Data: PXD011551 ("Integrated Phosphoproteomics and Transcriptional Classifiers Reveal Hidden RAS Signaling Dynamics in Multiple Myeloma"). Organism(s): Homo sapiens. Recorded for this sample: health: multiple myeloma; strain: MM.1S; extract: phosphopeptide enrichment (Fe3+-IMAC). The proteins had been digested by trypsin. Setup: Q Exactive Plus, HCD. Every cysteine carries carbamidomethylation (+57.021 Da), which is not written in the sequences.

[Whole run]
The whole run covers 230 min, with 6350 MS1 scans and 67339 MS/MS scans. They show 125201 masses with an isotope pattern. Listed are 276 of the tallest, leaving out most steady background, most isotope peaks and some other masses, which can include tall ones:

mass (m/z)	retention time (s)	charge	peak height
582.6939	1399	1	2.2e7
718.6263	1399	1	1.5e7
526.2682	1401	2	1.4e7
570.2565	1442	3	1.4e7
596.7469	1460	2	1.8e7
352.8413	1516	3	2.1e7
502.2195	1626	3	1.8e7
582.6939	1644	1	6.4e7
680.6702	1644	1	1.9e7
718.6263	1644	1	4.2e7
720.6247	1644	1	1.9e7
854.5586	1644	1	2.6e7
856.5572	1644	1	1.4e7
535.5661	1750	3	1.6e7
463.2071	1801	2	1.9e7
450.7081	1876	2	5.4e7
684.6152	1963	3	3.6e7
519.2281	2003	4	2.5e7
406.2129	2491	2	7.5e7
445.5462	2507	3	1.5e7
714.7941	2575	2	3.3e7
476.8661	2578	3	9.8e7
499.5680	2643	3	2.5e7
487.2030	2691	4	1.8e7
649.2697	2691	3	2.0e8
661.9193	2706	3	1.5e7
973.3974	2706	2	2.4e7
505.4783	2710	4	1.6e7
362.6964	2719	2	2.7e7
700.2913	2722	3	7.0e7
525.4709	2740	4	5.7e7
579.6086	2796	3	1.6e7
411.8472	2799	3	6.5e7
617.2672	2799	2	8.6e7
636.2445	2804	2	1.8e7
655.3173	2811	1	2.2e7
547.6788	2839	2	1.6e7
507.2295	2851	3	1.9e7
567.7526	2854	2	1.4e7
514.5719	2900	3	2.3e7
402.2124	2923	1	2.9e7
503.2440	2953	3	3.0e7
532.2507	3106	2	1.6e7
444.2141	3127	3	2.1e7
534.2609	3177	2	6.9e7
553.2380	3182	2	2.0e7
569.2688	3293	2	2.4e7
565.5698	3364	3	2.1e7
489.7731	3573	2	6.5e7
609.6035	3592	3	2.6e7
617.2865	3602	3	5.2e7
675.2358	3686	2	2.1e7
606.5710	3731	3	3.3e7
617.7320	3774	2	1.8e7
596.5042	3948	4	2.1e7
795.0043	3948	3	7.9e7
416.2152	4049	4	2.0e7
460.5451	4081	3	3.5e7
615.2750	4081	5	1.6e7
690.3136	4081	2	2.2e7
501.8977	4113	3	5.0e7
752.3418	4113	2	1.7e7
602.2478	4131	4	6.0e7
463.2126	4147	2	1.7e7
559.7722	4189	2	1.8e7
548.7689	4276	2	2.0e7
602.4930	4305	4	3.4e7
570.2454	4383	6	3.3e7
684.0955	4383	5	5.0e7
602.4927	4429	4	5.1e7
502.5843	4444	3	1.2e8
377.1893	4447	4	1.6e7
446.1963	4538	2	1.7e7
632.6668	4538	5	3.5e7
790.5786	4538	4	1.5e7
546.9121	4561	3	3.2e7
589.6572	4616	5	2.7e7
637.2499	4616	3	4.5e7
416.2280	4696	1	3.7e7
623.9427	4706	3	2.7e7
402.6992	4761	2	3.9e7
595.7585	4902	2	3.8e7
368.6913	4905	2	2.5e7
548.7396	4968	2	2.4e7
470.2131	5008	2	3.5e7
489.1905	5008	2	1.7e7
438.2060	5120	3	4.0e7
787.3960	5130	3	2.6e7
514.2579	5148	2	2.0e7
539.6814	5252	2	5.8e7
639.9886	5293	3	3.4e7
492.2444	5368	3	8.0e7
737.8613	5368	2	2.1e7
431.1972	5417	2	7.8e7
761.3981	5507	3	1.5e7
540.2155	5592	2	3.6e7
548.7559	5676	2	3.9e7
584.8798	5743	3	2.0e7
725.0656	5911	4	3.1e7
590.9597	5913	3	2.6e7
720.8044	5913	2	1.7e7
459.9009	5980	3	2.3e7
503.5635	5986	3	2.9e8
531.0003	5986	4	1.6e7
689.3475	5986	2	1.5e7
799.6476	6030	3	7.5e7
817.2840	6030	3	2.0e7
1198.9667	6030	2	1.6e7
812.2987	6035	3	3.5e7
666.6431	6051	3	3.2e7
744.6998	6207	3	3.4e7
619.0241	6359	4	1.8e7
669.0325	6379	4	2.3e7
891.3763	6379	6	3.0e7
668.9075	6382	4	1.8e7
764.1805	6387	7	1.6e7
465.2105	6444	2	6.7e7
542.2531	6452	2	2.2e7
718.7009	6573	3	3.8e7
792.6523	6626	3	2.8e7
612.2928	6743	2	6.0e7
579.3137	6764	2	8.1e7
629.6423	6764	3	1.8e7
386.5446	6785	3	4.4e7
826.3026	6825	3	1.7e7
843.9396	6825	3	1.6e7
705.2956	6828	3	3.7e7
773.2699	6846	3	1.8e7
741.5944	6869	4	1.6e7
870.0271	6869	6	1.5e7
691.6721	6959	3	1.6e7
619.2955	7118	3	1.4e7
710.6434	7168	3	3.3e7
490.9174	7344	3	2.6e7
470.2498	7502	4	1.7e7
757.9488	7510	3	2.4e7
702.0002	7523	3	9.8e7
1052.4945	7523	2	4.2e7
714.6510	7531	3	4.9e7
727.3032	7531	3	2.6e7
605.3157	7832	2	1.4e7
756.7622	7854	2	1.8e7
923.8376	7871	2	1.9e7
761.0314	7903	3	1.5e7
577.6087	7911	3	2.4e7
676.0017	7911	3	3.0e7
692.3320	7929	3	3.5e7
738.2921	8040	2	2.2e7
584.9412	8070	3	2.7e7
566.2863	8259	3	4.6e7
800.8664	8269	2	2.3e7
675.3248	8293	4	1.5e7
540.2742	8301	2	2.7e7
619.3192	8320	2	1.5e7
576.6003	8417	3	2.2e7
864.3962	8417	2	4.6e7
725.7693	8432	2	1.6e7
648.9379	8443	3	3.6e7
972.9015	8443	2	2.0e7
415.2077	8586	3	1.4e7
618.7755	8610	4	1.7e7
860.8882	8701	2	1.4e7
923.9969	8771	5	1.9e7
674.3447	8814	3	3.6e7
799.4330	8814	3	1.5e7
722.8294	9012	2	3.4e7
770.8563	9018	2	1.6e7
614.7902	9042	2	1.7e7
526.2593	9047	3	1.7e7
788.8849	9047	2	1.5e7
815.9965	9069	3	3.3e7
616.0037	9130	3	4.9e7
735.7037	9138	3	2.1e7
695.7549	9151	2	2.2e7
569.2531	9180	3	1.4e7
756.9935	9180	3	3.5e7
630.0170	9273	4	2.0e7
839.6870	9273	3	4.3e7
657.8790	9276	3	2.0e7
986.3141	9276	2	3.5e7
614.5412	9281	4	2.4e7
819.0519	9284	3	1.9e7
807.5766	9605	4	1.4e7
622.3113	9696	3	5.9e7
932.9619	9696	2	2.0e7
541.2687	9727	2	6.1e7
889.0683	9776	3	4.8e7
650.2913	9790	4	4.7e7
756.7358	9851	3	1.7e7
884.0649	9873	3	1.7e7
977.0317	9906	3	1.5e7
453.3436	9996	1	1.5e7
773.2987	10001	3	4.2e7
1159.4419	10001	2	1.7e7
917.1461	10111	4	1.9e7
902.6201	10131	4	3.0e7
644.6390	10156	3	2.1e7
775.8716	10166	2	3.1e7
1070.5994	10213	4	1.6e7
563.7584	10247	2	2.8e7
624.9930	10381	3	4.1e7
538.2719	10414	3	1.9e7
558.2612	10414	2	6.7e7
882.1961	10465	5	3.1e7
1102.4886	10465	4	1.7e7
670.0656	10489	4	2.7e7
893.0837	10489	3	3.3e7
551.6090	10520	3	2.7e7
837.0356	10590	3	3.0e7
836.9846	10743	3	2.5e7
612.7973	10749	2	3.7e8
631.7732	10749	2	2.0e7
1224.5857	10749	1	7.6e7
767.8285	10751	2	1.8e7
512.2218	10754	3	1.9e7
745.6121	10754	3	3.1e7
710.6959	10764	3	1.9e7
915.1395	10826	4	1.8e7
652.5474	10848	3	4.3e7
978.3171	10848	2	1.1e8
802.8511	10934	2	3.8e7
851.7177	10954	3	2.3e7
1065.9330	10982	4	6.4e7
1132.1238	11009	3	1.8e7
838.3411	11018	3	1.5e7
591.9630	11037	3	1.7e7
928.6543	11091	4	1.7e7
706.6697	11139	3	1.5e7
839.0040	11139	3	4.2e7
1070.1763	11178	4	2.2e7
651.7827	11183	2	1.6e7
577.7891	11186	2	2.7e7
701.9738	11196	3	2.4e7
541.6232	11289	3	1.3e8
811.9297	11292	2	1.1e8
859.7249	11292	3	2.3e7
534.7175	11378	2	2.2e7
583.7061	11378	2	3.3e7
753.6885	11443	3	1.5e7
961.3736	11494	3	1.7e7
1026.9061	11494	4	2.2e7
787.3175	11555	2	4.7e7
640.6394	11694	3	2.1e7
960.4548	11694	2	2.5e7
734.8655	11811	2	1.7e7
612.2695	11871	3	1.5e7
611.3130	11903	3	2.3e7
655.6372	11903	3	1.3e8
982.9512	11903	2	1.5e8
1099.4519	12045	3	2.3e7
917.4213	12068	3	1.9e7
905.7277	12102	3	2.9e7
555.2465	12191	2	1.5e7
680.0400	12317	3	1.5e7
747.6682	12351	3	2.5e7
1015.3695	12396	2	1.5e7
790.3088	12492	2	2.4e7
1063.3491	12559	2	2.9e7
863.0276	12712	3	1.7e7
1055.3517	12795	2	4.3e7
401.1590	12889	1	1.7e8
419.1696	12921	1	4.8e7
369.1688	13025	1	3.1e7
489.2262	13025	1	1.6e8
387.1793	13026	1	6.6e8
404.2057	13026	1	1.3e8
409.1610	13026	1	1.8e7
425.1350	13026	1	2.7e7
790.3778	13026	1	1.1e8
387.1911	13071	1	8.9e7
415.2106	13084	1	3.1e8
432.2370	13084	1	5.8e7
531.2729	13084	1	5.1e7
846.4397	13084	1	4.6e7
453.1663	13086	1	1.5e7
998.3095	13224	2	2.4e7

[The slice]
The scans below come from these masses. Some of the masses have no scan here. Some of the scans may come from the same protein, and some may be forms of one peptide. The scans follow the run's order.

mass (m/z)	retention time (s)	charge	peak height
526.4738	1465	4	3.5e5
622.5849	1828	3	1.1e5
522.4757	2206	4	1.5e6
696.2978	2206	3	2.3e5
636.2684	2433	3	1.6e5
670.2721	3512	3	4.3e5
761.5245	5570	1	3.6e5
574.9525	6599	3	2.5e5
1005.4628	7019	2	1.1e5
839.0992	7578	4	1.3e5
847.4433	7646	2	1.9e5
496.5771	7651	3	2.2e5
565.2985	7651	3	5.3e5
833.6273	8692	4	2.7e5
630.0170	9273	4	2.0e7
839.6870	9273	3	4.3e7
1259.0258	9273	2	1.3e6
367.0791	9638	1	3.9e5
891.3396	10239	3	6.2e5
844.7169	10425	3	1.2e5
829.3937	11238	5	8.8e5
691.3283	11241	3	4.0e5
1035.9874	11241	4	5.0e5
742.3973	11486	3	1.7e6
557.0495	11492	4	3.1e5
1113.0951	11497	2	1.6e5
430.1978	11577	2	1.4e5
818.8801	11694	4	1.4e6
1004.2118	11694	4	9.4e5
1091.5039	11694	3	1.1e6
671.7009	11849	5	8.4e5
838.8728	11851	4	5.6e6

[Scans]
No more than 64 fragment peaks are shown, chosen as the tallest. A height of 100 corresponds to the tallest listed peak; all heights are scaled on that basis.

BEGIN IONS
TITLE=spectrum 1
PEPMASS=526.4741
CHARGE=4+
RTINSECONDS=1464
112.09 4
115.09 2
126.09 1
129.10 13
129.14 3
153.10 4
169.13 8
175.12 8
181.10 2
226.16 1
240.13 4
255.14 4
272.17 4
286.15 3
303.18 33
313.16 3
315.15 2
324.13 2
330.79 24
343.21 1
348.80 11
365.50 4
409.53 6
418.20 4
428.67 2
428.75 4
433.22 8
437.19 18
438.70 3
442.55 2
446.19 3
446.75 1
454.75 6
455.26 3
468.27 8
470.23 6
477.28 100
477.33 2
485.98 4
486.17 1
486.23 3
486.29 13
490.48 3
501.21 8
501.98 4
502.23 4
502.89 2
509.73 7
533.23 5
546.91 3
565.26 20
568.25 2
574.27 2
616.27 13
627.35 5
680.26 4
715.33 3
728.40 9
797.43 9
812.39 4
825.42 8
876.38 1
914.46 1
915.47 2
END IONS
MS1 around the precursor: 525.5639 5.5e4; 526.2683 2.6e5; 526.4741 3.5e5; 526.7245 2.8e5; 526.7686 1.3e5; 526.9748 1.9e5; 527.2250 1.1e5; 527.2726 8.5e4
Candidates, best first: {"S[Phospho]RSCREDQKPVM[Oxidation]DDQR": "tentative", "SRS[Phospho]CREDQKPVM[Oxidation]DDQR": "speculative"}
The doubt is over which residue is modified.
Peak annotations (best match):
112.09: imm(R-17)
175.12: y1
286.15: y2-17
303.18: y2
313.16: b3-98
315.15: b5-98(2+)
418.20: y3
428.67: b6(2+)
437.19: b7-98(2+)
438.70: y7(2+)
486.17: b7(2+)
501.21: b8-98(2+)
501.98: precursor-98(4+)
502.23: precursor-98(4+) 13C
533.23: y4
565.26: b9-98(2+)
616.27: y5-64
680.26: y5
715.33: y6-64
812.39: y7-64
876.38: y7

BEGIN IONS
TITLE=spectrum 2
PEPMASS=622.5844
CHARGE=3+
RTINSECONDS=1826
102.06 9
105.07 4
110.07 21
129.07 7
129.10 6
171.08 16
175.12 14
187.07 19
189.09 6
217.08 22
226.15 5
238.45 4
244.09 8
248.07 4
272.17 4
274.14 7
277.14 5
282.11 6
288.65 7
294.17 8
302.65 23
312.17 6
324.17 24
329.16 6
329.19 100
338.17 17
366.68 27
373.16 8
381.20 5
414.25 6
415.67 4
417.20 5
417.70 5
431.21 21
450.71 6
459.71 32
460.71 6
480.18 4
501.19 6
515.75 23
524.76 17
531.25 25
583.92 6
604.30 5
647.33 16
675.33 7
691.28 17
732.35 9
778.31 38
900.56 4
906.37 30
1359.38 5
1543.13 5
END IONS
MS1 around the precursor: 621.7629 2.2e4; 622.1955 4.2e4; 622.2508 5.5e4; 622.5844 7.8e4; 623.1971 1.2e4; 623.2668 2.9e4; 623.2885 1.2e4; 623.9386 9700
Candidates, best first: {"HRSPS[Phospho]GAGEGASCSDGPR at M+1": "fair", "HRS[Phospho]PSGAGEGASCSDGPR at M+1": "speculative"}
The doubt is over which residue is modified.
Peak annotations (best match):
102.06: imm(E)
110.07: imm(H)
129.07: int. GA
175.12: y1
187.07: int. GE
244.09: int. GEG
248.07: int. SC
272.17: y2
274.14: b5-98(2+)
277.14: b2-17
294.17: b2
302.65: b6-98(2+)
312.17: y3-17
329.19: y3
338.17: b7-98(2+)
366.68: b8-98(2+)
381.20: b3
415.67: b8(2+)
431.21: b9-98(2+)
459.71: b10-98(2+)
480.18: b9(2+)
531.25: y5
604.30: b6-98
675.33: b7-98
691.28: y6
732.35: b8-98
778.31: y7
906.37: y9

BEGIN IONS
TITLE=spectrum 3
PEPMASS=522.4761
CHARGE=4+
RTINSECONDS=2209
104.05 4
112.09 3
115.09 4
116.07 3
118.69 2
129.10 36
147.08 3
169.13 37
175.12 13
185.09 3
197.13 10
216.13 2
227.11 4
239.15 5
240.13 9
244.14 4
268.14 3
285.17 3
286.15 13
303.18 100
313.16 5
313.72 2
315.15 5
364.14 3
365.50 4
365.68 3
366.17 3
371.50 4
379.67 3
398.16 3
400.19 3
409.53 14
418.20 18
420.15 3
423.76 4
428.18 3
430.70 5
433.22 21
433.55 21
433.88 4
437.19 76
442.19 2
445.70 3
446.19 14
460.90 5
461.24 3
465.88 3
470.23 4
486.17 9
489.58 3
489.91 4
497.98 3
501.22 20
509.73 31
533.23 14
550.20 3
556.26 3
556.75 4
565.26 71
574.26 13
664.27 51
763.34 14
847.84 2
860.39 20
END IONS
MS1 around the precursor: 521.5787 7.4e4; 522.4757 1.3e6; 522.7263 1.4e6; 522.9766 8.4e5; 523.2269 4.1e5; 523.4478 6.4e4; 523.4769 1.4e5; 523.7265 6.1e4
Candidates, best first: {"SRS[Phospho]CREDQKPVMDDQR": "good"}
Peak annotations:
104.05: imm(M)
112.09: imm(R-17)
169.13: int. PV-28
175.12: y1
197.13: int. PV
227.11: b2-17
244.14: b2
285.17: y2-18
286.15: y2-17
303.18: y2
313.16: b3-98
315.15: b5-98(2+)
364.14: b5(2+)
379.67: b6-98(2+)
400.19: y3-18
418.20: y3
420.15: b6-17(2+)
430.70: y7(2+)
437.19: b7-98(2+)
442.19: b10(3+)
486.17: b7(2+)
497.98: precursor-98(4+)
501.22: b8-98(2+)
533.23: y4
550.20: b8(2+)
565.26: b9-98(2+)
664.27: y5
763.34: y6
860.39: y7

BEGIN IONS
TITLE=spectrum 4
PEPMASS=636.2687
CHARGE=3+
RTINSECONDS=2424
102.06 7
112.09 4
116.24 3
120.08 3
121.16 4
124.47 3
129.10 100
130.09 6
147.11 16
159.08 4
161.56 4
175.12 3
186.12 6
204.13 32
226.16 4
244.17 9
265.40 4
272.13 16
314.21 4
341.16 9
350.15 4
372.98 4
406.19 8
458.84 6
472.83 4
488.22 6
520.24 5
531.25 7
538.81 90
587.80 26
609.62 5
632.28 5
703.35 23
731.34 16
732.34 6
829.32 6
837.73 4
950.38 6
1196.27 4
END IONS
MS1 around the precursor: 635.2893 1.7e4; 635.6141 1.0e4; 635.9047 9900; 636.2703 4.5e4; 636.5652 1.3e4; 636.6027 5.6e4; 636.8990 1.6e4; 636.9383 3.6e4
Candidates, best first: {"RDS[Phospho]FSGVKDSNNNSDGK": "good", "RDSFS[Phospho]GVKDSNNNSDGK": "speculative"}
The doubt is over which residue is modified.
Peak annotations (best match):
112.09: imm(R-17)
120.08: imm(F)
129.10: y1-18
130.09: y1-17
147.11: y1
186.12: y2-18
204.13: y2
272.13: b2
341.16: b3-98
406.19: y4
488.22: b4-98
520.24: y5
632.28: b6-98
731.34: b7-98
829.32: b7
950.38: y9

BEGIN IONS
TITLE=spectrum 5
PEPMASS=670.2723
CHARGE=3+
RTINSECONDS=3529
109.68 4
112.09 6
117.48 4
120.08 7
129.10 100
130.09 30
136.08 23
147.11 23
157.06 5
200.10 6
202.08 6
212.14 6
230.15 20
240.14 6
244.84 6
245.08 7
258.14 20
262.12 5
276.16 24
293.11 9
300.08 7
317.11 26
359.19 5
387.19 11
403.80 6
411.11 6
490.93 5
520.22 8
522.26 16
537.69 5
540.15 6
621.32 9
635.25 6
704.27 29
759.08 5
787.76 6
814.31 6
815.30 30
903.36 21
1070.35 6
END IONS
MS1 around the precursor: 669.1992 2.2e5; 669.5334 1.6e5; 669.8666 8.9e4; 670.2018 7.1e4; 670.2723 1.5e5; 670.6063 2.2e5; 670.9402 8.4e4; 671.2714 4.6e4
Candidates, best first: {"TKEYVSNDAAQS[Phospho]DDEEK": "firm"}
Peak annotations:
129.10: y1-18
130.09: y1-17
136.08: imm(Y)
147.11: y1
200.10: int. AQ
202.08: int. SN
212.14: b2-18
230.15: b2
245.08: int. DE
258.14: y2-18
276.16: y2
293.11: int. EY
317.11: int. SND
387.19: y3-18
520.22: y4
522.26: b4
621.32: b5
635.25: y5
704.27: y6-98
903.36: y8-98

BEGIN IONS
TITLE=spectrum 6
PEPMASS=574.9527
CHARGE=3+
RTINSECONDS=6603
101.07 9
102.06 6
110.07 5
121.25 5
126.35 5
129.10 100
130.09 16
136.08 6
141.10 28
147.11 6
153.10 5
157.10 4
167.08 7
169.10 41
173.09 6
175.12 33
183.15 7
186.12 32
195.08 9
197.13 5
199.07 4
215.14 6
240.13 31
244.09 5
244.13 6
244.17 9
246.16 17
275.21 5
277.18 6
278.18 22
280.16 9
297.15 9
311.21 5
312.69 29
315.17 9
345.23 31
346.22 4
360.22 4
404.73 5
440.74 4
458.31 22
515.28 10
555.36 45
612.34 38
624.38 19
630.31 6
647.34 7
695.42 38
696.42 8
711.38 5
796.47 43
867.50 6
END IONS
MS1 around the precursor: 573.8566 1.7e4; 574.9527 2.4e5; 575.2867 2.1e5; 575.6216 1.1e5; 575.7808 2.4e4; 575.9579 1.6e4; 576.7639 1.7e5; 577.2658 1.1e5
Candidates, best first: {"GKELSDQATAS[Phospho]PIVAR": "firm"}
Peak annotations:
101.07: imm(Q)
102.06: imm(E)
169.10: b2-17
173.09: int. AT
175.12: y1
186.12: b2
244.09: int. DQ
244.13: int. ATA
246.16: y2
278.18: y5(2+)
297.15: b3-18
312.69: y6-98(2+)
315.17: b3
345.23: y3
458.31: y4
515.28: b5
555.36: y5
624.38: y6-98
630.31: b6
695.42: y7-98
796.47: y8-98
867.50: y9-98

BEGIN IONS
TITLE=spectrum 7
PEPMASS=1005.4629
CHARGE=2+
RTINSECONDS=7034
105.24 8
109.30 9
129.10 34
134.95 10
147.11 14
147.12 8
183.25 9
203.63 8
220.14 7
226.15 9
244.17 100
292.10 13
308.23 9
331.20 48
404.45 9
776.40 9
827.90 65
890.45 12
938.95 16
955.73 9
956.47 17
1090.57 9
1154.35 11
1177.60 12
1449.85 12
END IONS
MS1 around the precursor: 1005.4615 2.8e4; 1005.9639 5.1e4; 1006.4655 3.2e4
Candidates, best first: {"ST[Phospho]PSHGSVSSLNSTGSLSPK": "speculative", "STPS[Phospho]HGSVSSLNSTGSLSPK": "speculative", "STPSHGS[Phospho]VSSLNSTGSLSPK": "speculative", "S[Phospho]TPSHGSVSSLNSTGSLSPK": "speculative"}
The doubt is over which residue is modified.
Peak annotations (best match):
129.10: y1-18
147.11: y1
226.15: y2-18
244.17: y2
331.20: y3
776.40: y8
890.45: y9
956.47: precursor-98(2+)
1090.57: y11
1177.60: y12

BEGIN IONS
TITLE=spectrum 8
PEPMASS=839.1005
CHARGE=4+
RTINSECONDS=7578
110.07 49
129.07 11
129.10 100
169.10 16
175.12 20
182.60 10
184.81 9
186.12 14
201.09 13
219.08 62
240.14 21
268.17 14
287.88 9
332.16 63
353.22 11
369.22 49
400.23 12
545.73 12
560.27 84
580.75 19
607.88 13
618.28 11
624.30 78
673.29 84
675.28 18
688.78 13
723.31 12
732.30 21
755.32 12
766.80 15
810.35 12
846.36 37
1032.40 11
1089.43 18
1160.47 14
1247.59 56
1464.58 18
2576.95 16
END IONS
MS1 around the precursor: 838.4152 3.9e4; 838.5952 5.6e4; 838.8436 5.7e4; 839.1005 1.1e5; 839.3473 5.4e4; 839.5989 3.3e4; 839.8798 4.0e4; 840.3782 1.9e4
Candidates, best first: {"KGS[Phospho]TFRPM[Oxidation]DTDAEEAGVSTDAGGHYDCPQR at M+2": "tentative", "KGSTFRPM[Oxidation]DT[Phospho]DAEEAGVSTDAGGHYDCPQR at M+2": "speculative", "KGST[Phospho]FRPM[Oxidation]DTDAEEAGVSTDAGGHYDCPQR at M+2": "speculative"}
The doubt is over which residue is modified.
Peak annotations (best match):
110.07: imm(H)
129.07: int. AG
169.10: b2-17
175.12: y1
186.12: b2
201.09: int. AE
219.08: b4-17(2+)
400.23: y3
560.27: y4
580.75: y10(2+)
675.28: y5
688.78: y12(2+)
732.30: y13(2+)
766.80: b13(2+)
810.35: y15(2+)
846.36: b16-98(2+)
1089.43: y9
1160.47: y10

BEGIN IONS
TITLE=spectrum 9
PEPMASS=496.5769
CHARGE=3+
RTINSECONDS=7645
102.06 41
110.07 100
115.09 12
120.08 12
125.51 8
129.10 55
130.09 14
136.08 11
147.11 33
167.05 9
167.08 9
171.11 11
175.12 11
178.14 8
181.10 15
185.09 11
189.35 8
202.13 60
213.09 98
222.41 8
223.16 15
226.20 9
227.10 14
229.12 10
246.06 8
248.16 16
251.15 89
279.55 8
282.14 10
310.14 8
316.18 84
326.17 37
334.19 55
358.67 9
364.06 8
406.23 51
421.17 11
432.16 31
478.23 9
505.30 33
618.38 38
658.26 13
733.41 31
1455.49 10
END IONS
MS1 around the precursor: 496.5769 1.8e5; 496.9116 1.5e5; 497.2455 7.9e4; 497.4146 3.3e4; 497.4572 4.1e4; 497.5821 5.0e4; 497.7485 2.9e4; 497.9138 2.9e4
Candidates, best first: {"HLT[Phospho]PEPDIVASTK": "firm"}
Peak annotations:
102.06: imm(E)
110.07: imm(H)
129.10: y1-18
130.09: y1-17
147.11: y1
171.11: int. VA
185.09: int. PD-28
213.09: int. PD
223.16: a2
227.10: int. PE
229.12: int. DI
248.16: y2
251.15: b2
326.17: int. PDI
334.19: b3-98
406.23: y4
432.16: b3
505.30: y5
618.38: y6
658.26: b5
733.41: y7

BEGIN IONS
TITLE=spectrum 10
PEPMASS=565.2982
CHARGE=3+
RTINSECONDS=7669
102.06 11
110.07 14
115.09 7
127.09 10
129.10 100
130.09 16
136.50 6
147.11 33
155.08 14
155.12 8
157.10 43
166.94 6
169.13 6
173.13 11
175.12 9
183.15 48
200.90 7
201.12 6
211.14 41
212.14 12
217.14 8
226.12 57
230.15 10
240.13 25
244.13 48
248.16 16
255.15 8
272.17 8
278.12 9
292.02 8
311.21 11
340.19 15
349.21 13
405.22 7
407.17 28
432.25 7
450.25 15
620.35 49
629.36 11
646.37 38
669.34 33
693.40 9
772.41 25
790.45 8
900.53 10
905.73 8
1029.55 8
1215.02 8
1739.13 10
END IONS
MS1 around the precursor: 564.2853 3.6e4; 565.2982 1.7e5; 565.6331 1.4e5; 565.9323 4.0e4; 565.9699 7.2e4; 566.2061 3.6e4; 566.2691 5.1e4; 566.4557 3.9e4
Candidates, best first: {"VGSLPLEKGS[Phospho]PVTTTK": "firm"}
Peak annotations:
102.06: imm(E)
129.10: a2
130.09: y1-17
147.11: y1
157.10: b2
173.13: int. SL-28
183.15: int. LP-28
201.12: int. SL
211.14: int. LP
226.12: b3-18
230.15: y2-18
244.13: b3
248.16: y2
340.19: int. PLE
349.21: y3
432.25: y4-18
450.25: y4
620.35: y12-98(2+)
629.36: y6-17
646.37: y6
669.34: y12(2+)
772.41: y8-98
900.53: y9-98
1029.55: y10-98

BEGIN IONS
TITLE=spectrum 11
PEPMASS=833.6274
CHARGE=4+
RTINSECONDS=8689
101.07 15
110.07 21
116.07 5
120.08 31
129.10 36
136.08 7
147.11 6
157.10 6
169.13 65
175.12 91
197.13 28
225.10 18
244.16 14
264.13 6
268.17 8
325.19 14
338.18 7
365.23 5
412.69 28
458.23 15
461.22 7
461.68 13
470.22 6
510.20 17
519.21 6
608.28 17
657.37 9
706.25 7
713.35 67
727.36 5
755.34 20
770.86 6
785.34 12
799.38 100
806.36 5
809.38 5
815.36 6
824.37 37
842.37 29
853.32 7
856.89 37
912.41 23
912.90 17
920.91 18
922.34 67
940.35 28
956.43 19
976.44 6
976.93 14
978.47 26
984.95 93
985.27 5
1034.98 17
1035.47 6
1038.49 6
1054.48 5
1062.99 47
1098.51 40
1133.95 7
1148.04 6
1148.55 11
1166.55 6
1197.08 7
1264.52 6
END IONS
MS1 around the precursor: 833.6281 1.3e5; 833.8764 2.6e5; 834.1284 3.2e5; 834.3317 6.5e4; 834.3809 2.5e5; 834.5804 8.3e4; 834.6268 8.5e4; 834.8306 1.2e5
Candidates, best first: {"HSLS[Phospho]SGGFSPVAGVGAQDGDYQRPHSAQPADR": "fair", "HSLSS[Phospho]GGFSPVAGVGAQDGDYQRPHSAQPADR": "speculative"}
The doubt is over which residue is modified.
Peak annotations (best match):
101.07: imm(Q)
110.07: imm(H)
120.08: imm(F)
129.10: int. GV-28
136.08: imm(Y)
157.10: int. GV
169.13: int. PV-28
175.12: y1
197.13: int. PV
225.10: b2
268.17: int. PVA
325.19: int. PVAG
338.18: b3
458.23: y4
461.68: b9-18(2+)
470.22: b10-98(2+)
510.20: b10-18(2+)
519.21: b10(2+)
608.28: b7-98
706.25: b7
713.35: y12(2+)
755.34: b8-98
770.86: y13(2+)
785.34: b23(3+)
799.38: y14(2+)
842.37: b9-98
853.32: b8
856.89: y15(2+)
912.41: y16-17(2+)
920.91: y16(2+)
922.34: b9-18
940.35: b9
956.43: y17(2+)
976.44: y18-17(2+)
978.47: y9
984.95: y18(2+)
1038.49: b11-98
1054.48: y20-17(2+)
1062.99: y20(2+)
1098.51: y21(2+)
1148.04: y22(2+)
1148.55: y22(2+) 13C
1166.55: b13-98
1264.52: b13

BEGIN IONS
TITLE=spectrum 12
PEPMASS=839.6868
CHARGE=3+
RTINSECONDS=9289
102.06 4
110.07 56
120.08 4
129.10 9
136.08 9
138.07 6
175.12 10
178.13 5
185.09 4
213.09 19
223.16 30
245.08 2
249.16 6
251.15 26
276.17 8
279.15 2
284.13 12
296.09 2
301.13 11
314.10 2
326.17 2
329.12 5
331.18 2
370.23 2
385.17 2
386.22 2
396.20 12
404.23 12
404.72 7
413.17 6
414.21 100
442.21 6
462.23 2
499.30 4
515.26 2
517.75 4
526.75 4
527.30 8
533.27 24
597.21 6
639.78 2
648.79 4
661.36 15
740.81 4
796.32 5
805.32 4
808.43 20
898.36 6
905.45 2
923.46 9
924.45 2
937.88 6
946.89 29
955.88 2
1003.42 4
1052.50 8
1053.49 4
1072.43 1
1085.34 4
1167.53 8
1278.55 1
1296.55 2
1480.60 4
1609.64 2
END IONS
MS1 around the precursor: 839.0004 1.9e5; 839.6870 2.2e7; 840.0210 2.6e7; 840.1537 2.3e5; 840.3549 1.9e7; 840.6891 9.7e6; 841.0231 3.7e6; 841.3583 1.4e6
Candidates, best first: {"IYHLPDAES[Phospho]DEDEDFKEQTR": "firm"}
Peak annotations:
102.06: imm(E)
110.07: imm(H)
120.08: imm(F)
136.08: imm(Y)
175.12: y1
185.09: int. PD-28
213.09: int. PD
223.16: int. HL-28
245.08: int. DE
249.16: a2
251.15: int. HL
276.17: y2
284.13: int. PDA
301.13: int. YH
326.17: int. LPD
331.18: y5(2+)
386.22: a3
396.20: b3-18
404.23: y3
404.72: y6(2+)
413.17: int. PDAE
414.21: b3
462.23: y7(2+)
515.26: y4-18
517.75: y8-18(2+)
526.75: y8(2+)
533.27: y4
639.78: y10-18(2+)
648.79: y10(2+)
661.36: y5
740.81: y12-98(2+)
808.43: y6
905.45: y7-18
923.46: y7
946.89: y16-98(2+)
1052.50: y8
1167.53: y9

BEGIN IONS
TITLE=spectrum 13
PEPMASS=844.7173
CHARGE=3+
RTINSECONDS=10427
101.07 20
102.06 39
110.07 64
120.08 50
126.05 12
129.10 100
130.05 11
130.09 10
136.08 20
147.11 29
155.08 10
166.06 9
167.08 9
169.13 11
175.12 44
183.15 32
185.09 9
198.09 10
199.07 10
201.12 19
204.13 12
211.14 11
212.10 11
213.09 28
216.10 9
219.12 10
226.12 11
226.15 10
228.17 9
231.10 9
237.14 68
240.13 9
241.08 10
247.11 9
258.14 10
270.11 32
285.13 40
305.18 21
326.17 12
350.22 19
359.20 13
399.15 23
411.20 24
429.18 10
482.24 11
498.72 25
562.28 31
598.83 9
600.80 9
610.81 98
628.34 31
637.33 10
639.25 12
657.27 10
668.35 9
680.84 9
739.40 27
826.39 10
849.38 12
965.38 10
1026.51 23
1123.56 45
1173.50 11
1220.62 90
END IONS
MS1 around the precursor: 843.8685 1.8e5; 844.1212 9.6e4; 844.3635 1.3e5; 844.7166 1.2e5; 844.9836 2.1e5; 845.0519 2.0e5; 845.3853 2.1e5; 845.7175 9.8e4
Candidates, best first: {"FHDTSS[Phospho]PLM[Oxidation]VTPPSAEAHWAVR": "tentative", "FHDTS[Phospho]SPLM[Oxidation]VTPPSAEAHWAVR": "speculative", "FHDT[Phospho]SSPLM[Oxidation]VTPPSAEAHWAVR": "speculative", "FHDTSSPLM[Oxidation]VT[Phospho]PPSAEAHWAVR": "speculative"}
The doubt is over which residue is modified.
Peak annotations (best match):
102.06: imm(E)
110.07: imm(H)
120.08: imm(F)
175.12: y1
285.13: b2
326.17: y5-17(2+)
562.28: y10(2+)
610.81: y11(2+)
657.27: b6-98
668.35: y5
739.40: y6
965.38: b8
1026.51: y9
1123.56: y10
1220.62: y11

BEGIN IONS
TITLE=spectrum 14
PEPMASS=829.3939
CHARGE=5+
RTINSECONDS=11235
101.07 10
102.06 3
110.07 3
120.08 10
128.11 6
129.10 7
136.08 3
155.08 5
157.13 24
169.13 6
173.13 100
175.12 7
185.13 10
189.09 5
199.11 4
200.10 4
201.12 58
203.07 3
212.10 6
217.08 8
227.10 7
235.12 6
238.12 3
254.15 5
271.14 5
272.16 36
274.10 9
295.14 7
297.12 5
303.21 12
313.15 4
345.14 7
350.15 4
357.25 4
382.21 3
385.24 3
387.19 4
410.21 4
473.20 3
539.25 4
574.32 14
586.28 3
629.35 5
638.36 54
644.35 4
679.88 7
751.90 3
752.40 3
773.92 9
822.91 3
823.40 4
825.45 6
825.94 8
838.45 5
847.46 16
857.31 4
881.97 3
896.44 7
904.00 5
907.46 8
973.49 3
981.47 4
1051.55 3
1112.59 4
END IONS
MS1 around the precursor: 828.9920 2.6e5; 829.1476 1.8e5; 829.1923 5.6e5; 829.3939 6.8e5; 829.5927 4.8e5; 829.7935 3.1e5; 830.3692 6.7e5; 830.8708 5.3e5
Candidates, best first: {"TVAISDAAQLPHDYCTT[Phospho]PGGTLFSTT[Phospho]PGGTRIIYDRK at M+2": "speculative", "TVAIS[Phospho]DAAQLPHDYCTTPGGTLFSTT[Phospho]PGGTRIIYDRK at M+2": "speculative", "TVAISDAAQLPHDY[Phospho]CTTPGGTLFSTT[Phospho]PGGTRIIYDRK at M+2": "speculative", "TVAISDAAQLPHDYCT[Phospho]TPGGTLFSTT[Phospho]PGGTRIIYDRK at M+2": "speculative"}
The doubt is over which residue is modified.
Peak annotations (best match):
101.07: imm(Q)
110.07: imm(H)
120.08: imm(F)
129.10: y1-18
136.08: imm(Y)
155.08: int. PG
157.13: int. AI-28
173.13: a2
185.13: int. AI
189.09: int. ST
200.10: int. AQ
201.12: b2
203.07: int. SD
212.10: int. PGG
235.12: int. PH
254.15: b3-18
271.14: int. AAQ
272.16: b3
274.10: int. SDA
303.21: y2
313.15: int. PGGT
345.14: int. SDAA
350.15: int. PHD
357.25: a4
385.24: b4
387.19: int. AISD
629.35: y11-18(2+)
638.36: y11(2+)
679.88: y12-98(2+)
773.92: y14-98(2+)
822.91: y14(2+)
847.46: y15-98(2+)
896.44: y15(2+)
904.00: y16-98(2+)

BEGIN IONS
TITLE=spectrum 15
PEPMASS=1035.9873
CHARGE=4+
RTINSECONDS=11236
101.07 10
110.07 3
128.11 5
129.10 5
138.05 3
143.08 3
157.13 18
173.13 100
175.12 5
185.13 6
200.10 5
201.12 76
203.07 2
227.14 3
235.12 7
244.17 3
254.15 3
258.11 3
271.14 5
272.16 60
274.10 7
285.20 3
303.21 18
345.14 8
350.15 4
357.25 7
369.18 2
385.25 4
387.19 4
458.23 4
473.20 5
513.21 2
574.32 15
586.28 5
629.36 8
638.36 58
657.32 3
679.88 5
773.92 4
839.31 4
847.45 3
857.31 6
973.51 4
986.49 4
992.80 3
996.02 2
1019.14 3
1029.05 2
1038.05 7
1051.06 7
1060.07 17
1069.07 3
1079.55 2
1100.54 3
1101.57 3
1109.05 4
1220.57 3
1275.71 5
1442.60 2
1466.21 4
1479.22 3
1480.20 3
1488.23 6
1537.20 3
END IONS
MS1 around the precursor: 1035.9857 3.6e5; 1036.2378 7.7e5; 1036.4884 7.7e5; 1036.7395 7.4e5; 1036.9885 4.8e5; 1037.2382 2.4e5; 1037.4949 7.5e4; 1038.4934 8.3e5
Candidates, best first: {"TVAISDAAQLPHDYCTT[Phospho]PGGTLFSTT[Phospho]PGGTRIIYDRK": "speculative", "TVAIS[Phospho]DAAQLPHDYCTTPGGTLFSTT[Phospho]PGGTRIIYDRK": "speculative", "TVAISDAAQLPHDY[Phospho]CTTPGGTLFSTT[Phospho]PGGTRIIYDRK": "speculative", "TVAISDAAQLPHDYCT[Phospho]TPGGTLFSTT[Phospho]PGGTRIIYDRK": "speculative"}
The doubt is over which residue is modified.
Peak annotations (best match):
101.07: imm(Q)
110.07: imm(H)
129.10: y1-18
143.08: int. AA
157.13: int. AI-28
173.13: a2
185.13: int. AI
200.10: int. AQ
201.12: b2
203.07: int. SD
235.12: int. PH
244.17: a3
254.15: b3-18
258.11: int. DAA
271.14: int. AAQ
272.16: b3
274.10: int. SDA
285.20: y2-18
303.21: y2
345.14: int. SDAA
350.15: int. PHD
357.25: a4
385.25: b4
387.19: int. AISD
513.21: int. PHDY
629.36: y11-18(2+)
638.36: y11(2+)
679.88: y12-98(2+)
773.92: y14-98(2+)
847.45: y15-98(2+)
1060.07: y20-98(2+)
1100.54: y20-17(2+)
1109.05: y20(2+)
1275.71: y11
1537.20: y27-98(2+)

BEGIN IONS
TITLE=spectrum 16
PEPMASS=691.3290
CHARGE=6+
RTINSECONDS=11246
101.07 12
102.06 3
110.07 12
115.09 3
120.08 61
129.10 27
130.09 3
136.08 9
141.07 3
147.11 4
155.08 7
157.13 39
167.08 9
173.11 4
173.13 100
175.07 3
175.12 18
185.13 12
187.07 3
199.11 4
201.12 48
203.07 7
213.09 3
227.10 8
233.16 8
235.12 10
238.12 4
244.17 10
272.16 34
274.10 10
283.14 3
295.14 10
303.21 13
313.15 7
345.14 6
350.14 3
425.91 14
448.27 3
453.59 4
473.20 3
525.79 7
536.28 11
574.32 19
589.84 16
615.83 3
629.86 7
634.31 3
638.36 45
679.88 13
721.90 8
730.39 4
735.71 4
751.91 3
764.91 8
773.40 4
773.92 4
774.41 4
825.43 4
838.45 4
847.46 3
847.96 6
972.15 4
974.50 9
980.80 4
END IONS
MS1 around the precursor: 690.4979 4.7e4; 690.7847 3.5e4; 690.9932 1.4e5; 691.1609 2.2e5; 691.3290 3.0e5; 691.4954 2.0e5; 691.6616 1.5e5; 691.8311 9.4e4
Candidates, best first: {"TVAIS[Phospho]DAAQLPHDYCTTPGGTLFSTT[Phospho]PGGTRIIYDRK at M+2": "speculative", "TVAISDAAQLPHDYCTT[Phospho]PGGTLFSTT[Phospho]PGGTRIIYDRK at M+2": "speculative", "TVAISDAAQLPHDYCT[Phospho]TPGGTLFSTT[Phospho]PGGTRIIYDRK at M+2": "speculative"}
The doubt is over which residue is modified.
Peak annotations (best match):
101.07: imm(Q)
110.07: imm(H)
120.08: imm(F)
129.10: y1-18
130.09: y1-17
136.08: imm(Y)
147.11: y1
155.08: int. PG
157.13: int. AI-28
173.13: a2
185.13: int. AI
187.07: int. DA
199.11: int. TP
201.12: b2
235.12: int. PH
244.17: a3
272.16: b3
303.21: y2
313.15: int. TPGG
350.14: int. PHD
425.91: y11(3+)
589.84: y10(2+)
629.86: y11-17(2+)
638.36: y11(2+)
679.88: y12-98(2+)
773.92: y14-98(2+)
847.46: y15-98(2+)
847.96: y15-98(2+) 13C

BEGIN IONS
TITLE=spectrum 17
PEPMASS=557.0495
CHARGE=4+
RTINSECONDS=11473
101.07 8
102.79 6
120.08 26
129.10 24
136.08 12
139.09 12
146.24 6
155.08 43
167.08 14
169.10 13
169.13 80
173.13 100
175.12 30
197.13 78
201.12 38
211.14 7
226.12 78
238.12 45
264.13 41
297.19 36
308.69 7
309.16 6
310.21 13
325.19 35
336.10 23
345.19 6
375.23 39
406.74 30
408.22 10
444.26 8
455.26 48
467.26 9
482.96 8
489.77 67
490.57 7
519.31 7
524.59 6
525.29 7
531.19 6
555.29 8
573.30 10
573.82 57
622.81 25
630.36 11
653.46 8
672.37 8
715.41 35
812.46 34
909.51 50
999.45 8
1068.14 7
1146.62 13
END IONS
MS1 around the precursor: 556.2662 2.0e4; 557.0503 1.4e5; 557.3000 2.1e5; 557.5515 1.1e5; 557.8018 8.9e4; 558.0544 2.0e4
Candidates, best first: {"TVFPGAVPVLPAS[Phospho]PPPKDSLR": "firm"}
Peak annotations:
120.08: imm(F)
155.08: int. PG
169.10: int. PA
169.13: int. VP-28
173.13: a2
175.12: y1
197.13: int. VP
201.12: b2
211.14: int. LP
226.12: int. PGA
310.21: int. PVL
325.19: int. PGAV
336.10: int. PAS[Phospho]
375.23: y3
406.74: y7(2+)
455.26: y8(2+)
489.77: y9-98(2+)
525.29: y10-98(2+)
555.29: b6-18
573.30: b6
573.82: y11-98(2+)
622.81: y11(2+)
630.36: y12-98(2+)
672.37: b7
715.41: y6
812.46: y7
909.51: y8
1146.62: y11-98

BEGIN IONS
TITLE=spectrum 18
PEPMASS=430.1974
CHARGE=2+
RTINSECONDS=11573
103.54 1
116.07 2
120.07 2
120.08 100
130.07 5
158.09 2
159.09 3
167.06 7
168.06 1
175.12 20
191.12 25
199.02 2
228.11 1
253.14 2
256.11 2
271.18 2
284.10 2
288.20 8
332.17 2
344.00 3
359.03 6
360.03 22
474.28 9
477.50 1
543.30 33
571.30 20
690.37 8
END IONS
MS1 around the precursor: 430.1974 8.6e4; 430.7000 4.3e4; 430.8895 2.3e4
Candidates, best first: no reliable match

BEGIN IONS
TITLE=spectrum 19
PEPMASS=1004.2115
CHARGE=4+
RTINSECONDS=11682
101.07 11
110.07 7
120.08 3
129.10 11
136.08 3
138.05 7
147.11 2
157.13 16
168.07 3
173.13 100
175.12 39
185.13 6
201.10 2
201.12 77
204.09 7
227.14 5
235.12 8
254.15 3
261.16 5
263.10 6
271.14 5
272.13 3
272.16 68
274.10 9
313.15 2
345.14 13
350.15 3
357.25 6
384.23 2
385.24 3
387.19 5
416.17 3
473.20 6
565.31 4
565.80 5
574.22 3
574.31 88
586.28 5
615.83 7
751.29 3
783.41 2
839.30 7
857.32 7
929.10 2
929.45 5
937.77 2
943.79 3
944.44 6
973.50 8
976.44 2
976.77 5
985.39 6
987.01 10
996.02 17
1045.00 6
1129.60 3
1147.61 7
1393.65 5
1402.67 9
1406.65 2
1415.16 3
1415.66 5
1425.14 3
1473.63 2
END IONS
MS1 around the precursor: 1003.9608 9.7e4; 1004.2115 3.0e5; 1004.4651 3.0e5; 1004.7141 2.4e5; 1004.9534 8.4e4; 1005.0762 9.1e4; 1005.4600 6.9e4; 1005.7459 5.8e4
Candidates, best first: {"TVAISDAAQLPHDYCTT[Phospho]PGGTLFSTT[Phospho]PGGTRIIYDR at M+1": "tentative", "TVAIS[Phospho]DAAQLPHDYCTTPGGTLFSTT[Phospho]PGGTRIIYDR at M+1": "speculative", "TVAISDAAQLPHDYCT[Phospho]TPGGTLFSTT[Phospho]PGGTRIIYDR at M+1": "speculative", "TVAISDAAQLPHDY[Phospho]CTTPGGTLFSTT[Phospho]PGGTRIIYDR at M+1": "speculative"}
The doubt is over which residue is modified.
Peak annotations (best match):
101.07: imm(Q)
110.07: imm(H)
120.08: imm(F)
136.08: imm(Y)
157.13: int. AI-28
173.13: a2
175.12: y1
185.13: int. AI
201.12: b2
235.12: int. PH
254.15: b3-18
271.14: int. AAQ
272.13: y2-18
272.16: b3
274.10: int. SDA
313.15: int. PGGT
345.14: int. SDAA
350.15: int. PHD
357.25: a4
384.23: int. AAQL
385.24: b4
387.19: int. AISD
565.31: y10-18(2+)
565.80: y10-17(2+)
574.31: y10(2+)
615.83: y11-98(2+)
783.41: y14-98(2+)
996.02: y19-98(2+)
1045.00: y19(2+)
1129.60: y10-18
1473.63: y25(2+)

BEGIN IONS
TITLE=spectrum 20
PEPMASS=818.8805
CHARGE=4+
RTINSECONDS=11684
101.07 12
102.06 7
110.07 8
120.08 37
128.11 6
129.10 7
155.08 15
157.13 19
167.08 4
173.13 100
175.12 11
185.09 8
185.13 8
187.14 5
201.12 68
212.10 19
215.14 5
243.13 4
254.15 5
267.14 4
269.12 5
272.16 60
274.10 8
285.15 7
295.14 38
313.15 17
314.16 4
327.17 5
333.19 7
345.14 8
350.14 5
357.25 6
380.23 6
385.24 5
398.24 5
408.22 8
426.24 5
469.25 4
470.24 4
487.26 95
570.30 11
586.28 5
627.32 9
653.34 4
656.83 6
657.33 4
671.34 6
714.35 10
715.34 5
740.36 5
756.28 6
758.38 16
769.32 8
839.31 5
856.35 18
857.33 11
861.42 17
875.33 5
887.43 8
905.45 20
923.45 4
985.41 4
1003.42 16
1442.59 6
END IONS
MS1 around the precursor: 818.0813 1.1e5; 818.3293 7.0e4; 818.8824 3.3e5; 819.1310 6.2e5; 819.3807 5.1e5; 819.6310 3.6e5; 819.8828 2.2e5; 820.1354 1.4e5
Candidates, best first: {"TVAISDAAQLPHDYCTTPGGTLFSTT[Phospho]PGGTR": "good", "TVAISDAAQLPHDYCTTPGGTLFST[Phospho]TPGGTR": "speculative"}
The doubt is over which residue is modified.
Peak annotations (best match):
101.07: imm(Q)
110.07: imm(H)
120.08: imm(F)
155.08: int. PG
157.13: int. AI-28
173.13: a2
175.12: y1
185.13: int. AI
187.14: int. TL-28
201.12: b2
212.10: int. PGG
215.14: int. TL
254.15: b3-18
272.16: b3
274.10: int. SDA
313.15: int. TPGG
333.19: y3
345.14: int. SDAA
350.14: int. PHD
357.25: a4
385.24: b4
426.24: int. PGGTL
469.25: y5-18
470.24: y5-17
487.26: y5
570.30: y6-98
671.34: y7-98
758.38: y8-98
769.32: y7
856.35: y8
905.45: y9-98
985.41: y9-18
1003.42: y9

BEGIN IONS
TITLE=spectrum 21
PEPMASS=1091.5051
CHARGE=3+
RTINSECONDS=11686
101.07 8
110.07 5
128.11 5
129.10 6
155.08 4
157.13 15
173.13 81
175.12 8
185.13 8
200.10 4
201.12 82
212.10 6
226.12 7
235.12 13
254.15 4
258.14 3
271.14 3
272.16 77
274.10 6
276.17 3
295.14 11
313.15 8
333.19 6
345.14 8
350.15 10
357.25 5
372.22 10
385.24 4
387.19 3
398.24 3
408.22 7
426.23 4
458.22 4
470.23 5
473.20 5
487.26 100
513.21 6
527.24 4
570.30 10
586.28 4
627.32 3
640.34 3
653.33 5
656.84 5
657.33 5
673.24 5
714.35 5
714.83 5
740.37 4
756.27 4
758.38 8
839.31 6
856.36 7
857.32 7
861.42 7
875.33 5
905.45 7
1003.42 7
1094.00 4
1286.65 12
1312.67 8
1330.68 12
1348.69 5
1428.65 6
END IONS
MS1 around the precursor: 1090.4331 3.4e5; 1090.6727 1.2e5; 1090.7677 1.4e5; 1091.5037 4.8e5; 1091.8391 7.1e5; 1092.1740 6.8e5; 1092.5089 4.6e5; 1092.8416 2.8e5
The same neutral mass as scan 20, in a different charge state and at about the same time. The peaks in common include scan 20's b2, b3, b4, y1, y3, y5, y8 and y9.
Candidates, best first: {"TVAISDAAQLPHDYCTTPGGTLFSTT[Phospho]PGGTR": "fair", "TVAISDAAQLPHDYCTTPGGTLFS[Phospho]TTPGGTR": "speculative"}
The doubt is over which residue is modified.
Peak annotations (best match):
101.07: imm(Q)
110.07: imm(H)
155.08: int. PG
157.13: int. AI-28
173.13: a2
175.12: y1
185.13: int. AI
200.10: int. AQ
201.12: b2
212.10: int. PGG
235.12: int. PH
254.15: b3-18
271.14: int. AAQ
272.16: b3
274.10: int. SDA
276.17: y2
313.15: int. TPGG
333.19: y3
345.14: int. SDAA
350.15: int. PHD
357.25: a4
385.24: b4
387.19: int. AISD
426.23: int. PGGTL
470.23: y5-17
487.26: y5
513.21: int. PHDY
570.30: y6-98
673.24: int. PHDYC
714.83: y14(2+)
758.38: y8-98
856.36: y8
905.45: y9-98
1003.42: y9
1330.68: y14-98
1428.65: y14

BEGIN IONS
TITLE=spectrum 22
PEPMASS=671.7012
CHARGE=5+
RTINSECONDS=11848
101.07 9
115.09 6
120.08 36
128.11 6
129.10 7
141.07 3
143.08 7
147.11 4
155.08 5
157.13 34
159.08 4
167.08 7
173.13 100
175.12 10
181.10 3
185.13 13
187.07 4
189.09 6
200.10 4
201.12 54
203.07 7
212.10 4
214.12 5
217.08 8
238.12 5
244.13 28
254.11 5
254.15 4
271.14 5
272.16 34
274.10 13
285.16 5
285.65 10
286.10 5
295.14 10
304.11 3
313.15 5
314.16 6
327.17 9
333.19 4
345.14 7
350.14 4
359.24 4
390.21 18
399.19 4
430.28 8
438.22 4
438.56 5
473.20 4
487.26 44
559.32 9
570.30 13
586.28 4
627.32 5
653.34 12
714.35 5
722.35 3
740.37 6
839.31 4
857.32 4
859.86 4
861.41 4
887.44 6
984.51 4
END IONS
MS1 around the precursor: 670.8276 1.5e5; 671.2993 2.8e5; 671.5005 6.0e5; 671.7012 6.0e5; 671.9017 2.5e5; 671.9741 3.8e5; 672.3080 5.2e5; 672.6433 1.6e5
Candidates, best first: {"TVAISDAAQLPHDYCTT[Phospho]PGGTLFSTT[Phospho]PGGTR at M+2": "speculative", "TVAIS[Phospho]DAAQLPHDYCTTPGGTLFSTT[Phospho]PGGTR at M+2": "speculative", "TVAISDAAQLPHDYCT[Phospho]TPGGTLFSTT[Phospho]PGGTR at M+2": "speculative"}
The doubt is over which residue is modified.
Peak annotations (best match):
101.07: imm(Q)
115.09: int. AA-28
120.08: imm(F)
141.07: int. GT-18
143.08: int. AA
155.08: int. PG
157.13: int. AI-28
159.08: int. GT
173.13: a2
175.12: y1
185.13: int. AI
187.07: int. DA
189.09: int. ST
200.10: int. AQ
201.12: b2
203.07: int. SD
212.10: int. PGG
244.13: y5(2+)
254.15: b3-18
271.14: int. AAQ
272.16: b3
274.10: int. SDA
285.65: y6-98(2+)
313.15: int. PGGT
333.19: y3
345.14: int. SDAA
350.14: int. PHD
390.21: y4
487.26: y5
570.30: y6-98

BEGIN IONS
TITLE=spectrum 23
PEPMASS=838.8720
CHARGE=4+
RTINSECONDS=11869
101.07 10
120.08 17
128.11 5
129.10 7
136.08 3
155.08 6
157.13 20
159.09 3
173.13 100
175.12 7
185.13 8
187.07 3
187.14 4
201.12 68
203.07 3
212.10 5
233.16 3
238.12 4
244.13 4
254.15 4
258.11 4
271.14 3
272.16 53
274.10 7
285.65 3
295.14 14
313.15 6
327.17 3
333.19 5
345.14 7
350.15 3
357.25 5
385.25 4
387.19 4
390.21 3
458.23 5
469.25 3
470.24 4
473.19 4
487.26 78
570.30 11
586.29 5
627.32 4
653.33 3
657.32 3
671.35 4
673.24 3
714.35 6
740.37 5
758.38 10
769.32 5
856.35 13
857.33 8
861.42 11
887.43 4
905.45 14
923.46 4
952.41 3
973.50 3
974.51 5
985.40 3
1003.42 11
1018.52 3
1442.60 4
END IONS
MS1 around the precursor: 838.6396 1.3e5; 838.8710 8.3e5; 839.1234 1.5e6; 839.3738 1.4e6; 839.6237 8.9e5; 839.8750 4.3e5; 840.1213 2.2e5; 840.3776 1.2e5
Candidates, best first: {"TVAISDAAQLPHDYCTT[Phospho]PGGTLFSTT[Phospho]PGGTR": "tentative", "TVAIS[Phospho]DAAQLPHDYCTTPGGTLFSTT[Phospho]PGGTR": "speculative", "TVAISDAAQLPHDYCT[Phospho]TPGGTLFSTT[Phospho]PGGTR": "speculative"}
The doubt is over which residue is modified.
Peak annotations (best match):
101.07: imm(Q)
120.08: imm(F)
136.08: imm(Y)
155.08: int. PG
157.13: int. AI-28
173.13: a2
175.12: y1
185.13: int. AI
187.07: int. DA
201.12: b2
203.07: int. SD
212.10: int. PGG
244.13: y5(2+)
254.15: b3-18
258.11: int. DAA
271.14: int. AAQ
272.16: b3
274.10: int. SDA
285.65: y6-98(2+)
313.15: int. PGGT
333.19: y3
345.14: int. SDAA
350.15: int. PHD
357.25: a4
385.25: b4
387.19: int. AISD
390.21: y4
469.25: y5-18
470.24: y5-17
487.26: y5
570.30: y6-98
671.35: y7-98
673.24: int. PHDYC
758.38: y8-98
769.32: y7
856.35: y8
905.45: y9-98
1003.42: y9

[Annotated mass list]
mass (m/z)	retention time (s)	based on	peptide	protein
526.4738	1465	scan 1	S[Phospho]RSCREDQKPVM[Oxidation]DDQR (site uncertain)	CD74
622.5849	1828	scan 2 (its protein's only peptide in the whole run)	HRSPS[Phospho]GAGEGASCSDGPR at M+1 (site uncertain)	GPRIN1 (rests on one peptide)
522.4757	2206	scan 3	SRS[Phospho]CREDQKPVMDDQR	CD74
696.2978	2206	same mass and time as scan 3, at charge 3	SRS[Phospho]CREDQKPVMDDQR	CD74
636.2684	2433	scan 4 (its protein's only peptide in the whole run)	RDS[Phospho]FSGVKDSNNNSDGK (site uncertain)	ARID5B (rests on one peptide)
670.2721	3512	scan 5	TKEYVSNDAAQS[Phospho]DDEEK	WDR44
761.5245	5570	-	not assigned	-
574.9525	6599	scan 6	GKELSDQATAS[Phospho]PIVAR	WDR44
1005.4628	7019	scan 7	ST[Phospho]PSHGSVSSLNSTGSLSPK (site uncertain)	EPS15L1
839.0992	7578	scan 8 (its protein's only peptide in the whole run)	KGS[Phospho]TFRPM[Oxidation]DTDAEEAGVSTDAGGHYDCPQR at M+2 (site uncertain)	DCBLD1 (rests on one peptide)
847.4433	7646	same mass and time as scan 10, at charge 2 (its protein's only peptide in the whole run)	VGSLPLEKGS[Phospho]PVTTTK	GPRIN1 (rests on one peptide)
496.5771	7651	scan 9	HLT[Phospho]PEPDIVASTK	WDR44
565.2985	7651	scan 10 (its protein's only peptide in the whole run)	VGSLPLEKGS[Phospho]PVTTTK	GPRIN1 (rests on one peptide)
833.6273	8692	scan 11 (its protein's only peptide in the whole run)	HSLS[Phospho]SGGFSPVAGVGAQDGDYQRPHSAQPADR (site uncertain)	DCBLD1 (rests on one peptide)
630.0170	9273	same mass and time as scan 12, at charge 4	IYHLPDAES[Phospho]DEDEDFKEQTR	SEPTIN2
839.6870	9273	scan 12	IYHLPDAES[Phospho]DEDEDFKEQTR	SEPTIN2
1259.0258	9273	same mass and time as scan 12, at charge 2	IYHLPDAES[Phospho]DEDEDFKEQTR	SEPTIN2
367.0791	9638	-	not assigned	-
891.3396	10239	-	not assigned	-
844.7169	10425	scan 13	FHDTSS[Phospho]PLM[Oxidation]VTPPSAEAHWAVR (site uncertain)	EPS15L1
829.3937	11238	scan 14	TVAISDAAQLPHDYCTT[Phospho]PGGTLFSTT[Phospho]PGGTRIIYDRK at M+2 (only a guess)	EIF4EBP2, if the peptide is right
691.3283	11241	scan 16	TVAIS[Phospho]DAAQLPHDYCTTPGGTLFSTT[Phospho]PGGTRIIYDRK at M+2 (only a guess)	EIF4EBP2, if the peptide is right
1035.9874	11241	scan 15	TVAISDAAQLPHDYCTT[Phospho]PGGTLFSTT[Phospho]PGGTRIIYDRK (only a guess)	EIF4EBP2, if the peptide is right
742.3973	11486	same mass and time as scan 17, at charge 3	TVFPGAVPVLPAS[Phospho]PPPKDSLR	EPS15L1
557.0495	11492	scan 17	TVFPGAVPVLPAS[Phospho]PPPKDSLR	EPS15L1
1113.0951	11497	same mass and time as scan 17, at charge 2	TVFPGAVPVLPAS[Phospho]PPPKDSLR	EPS15L1
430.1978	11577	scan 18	not assigned	-
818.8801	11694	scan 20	TVAISDAAQLPHDYCTTPGGTLFSTT[Phospho]PGGTR (site uncertain)	EIF4EBP2
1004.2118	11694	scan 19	TVAISDAAQLPHDYCTT[Phospho]PGGTLFSTT[Phospho]PGGTRIIYDR at M+1 (only a guess)	EIF4EBP2, if the peptide is right
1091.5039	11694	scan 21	TVAISDAAQLPHDYCTTPGGTLFSTT[Phospho]PGGTR (site uncertain)	EIF4EBP2
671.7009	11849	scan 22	TVAISDAAQLPHDYCTT[Phospho]PGGTLFSTT[Phospho]PGGTR at M+2 (only a guess)	EIF4EBP2, if the peptide is right
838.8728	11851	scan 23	TVAISDAAQLPHDYCTT[Phospho]PGGTLFSTT[Phospho]PGGTR (site uncertain)	EIF4EBP2

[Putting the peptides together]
- Scans 2 and 10: 2 peptides of G protein-regulated inducer of neurite outgrowth 1 (GPRIN1, Q7Z2K8). These scans cover residues 71-88 and 606-621 of its 1008 residues.
- Scans 5, 6 and 9: 3 peptides of WD repeat-containing protein 44 (WDR44, Q5JSH3). These scans cover residues 86-101, 217-229 and 392-408 of its 913 residues.
- Scans 7, 13 and 17: 3 peptides of Epidermal growth factor receptor substrate 15-like 1 (EPS15L1, Q9UBC2). These scans cover residues 103-124 and 217-257 of its 864 residues.
- Scans 8 and 11: 2 peptides of Discoidin, CUB and LCCL domain-containing protein 1 (DCBLD1, Q8N8Z6). These scans cover residues 554-583 and 632-663 of its 715 residues.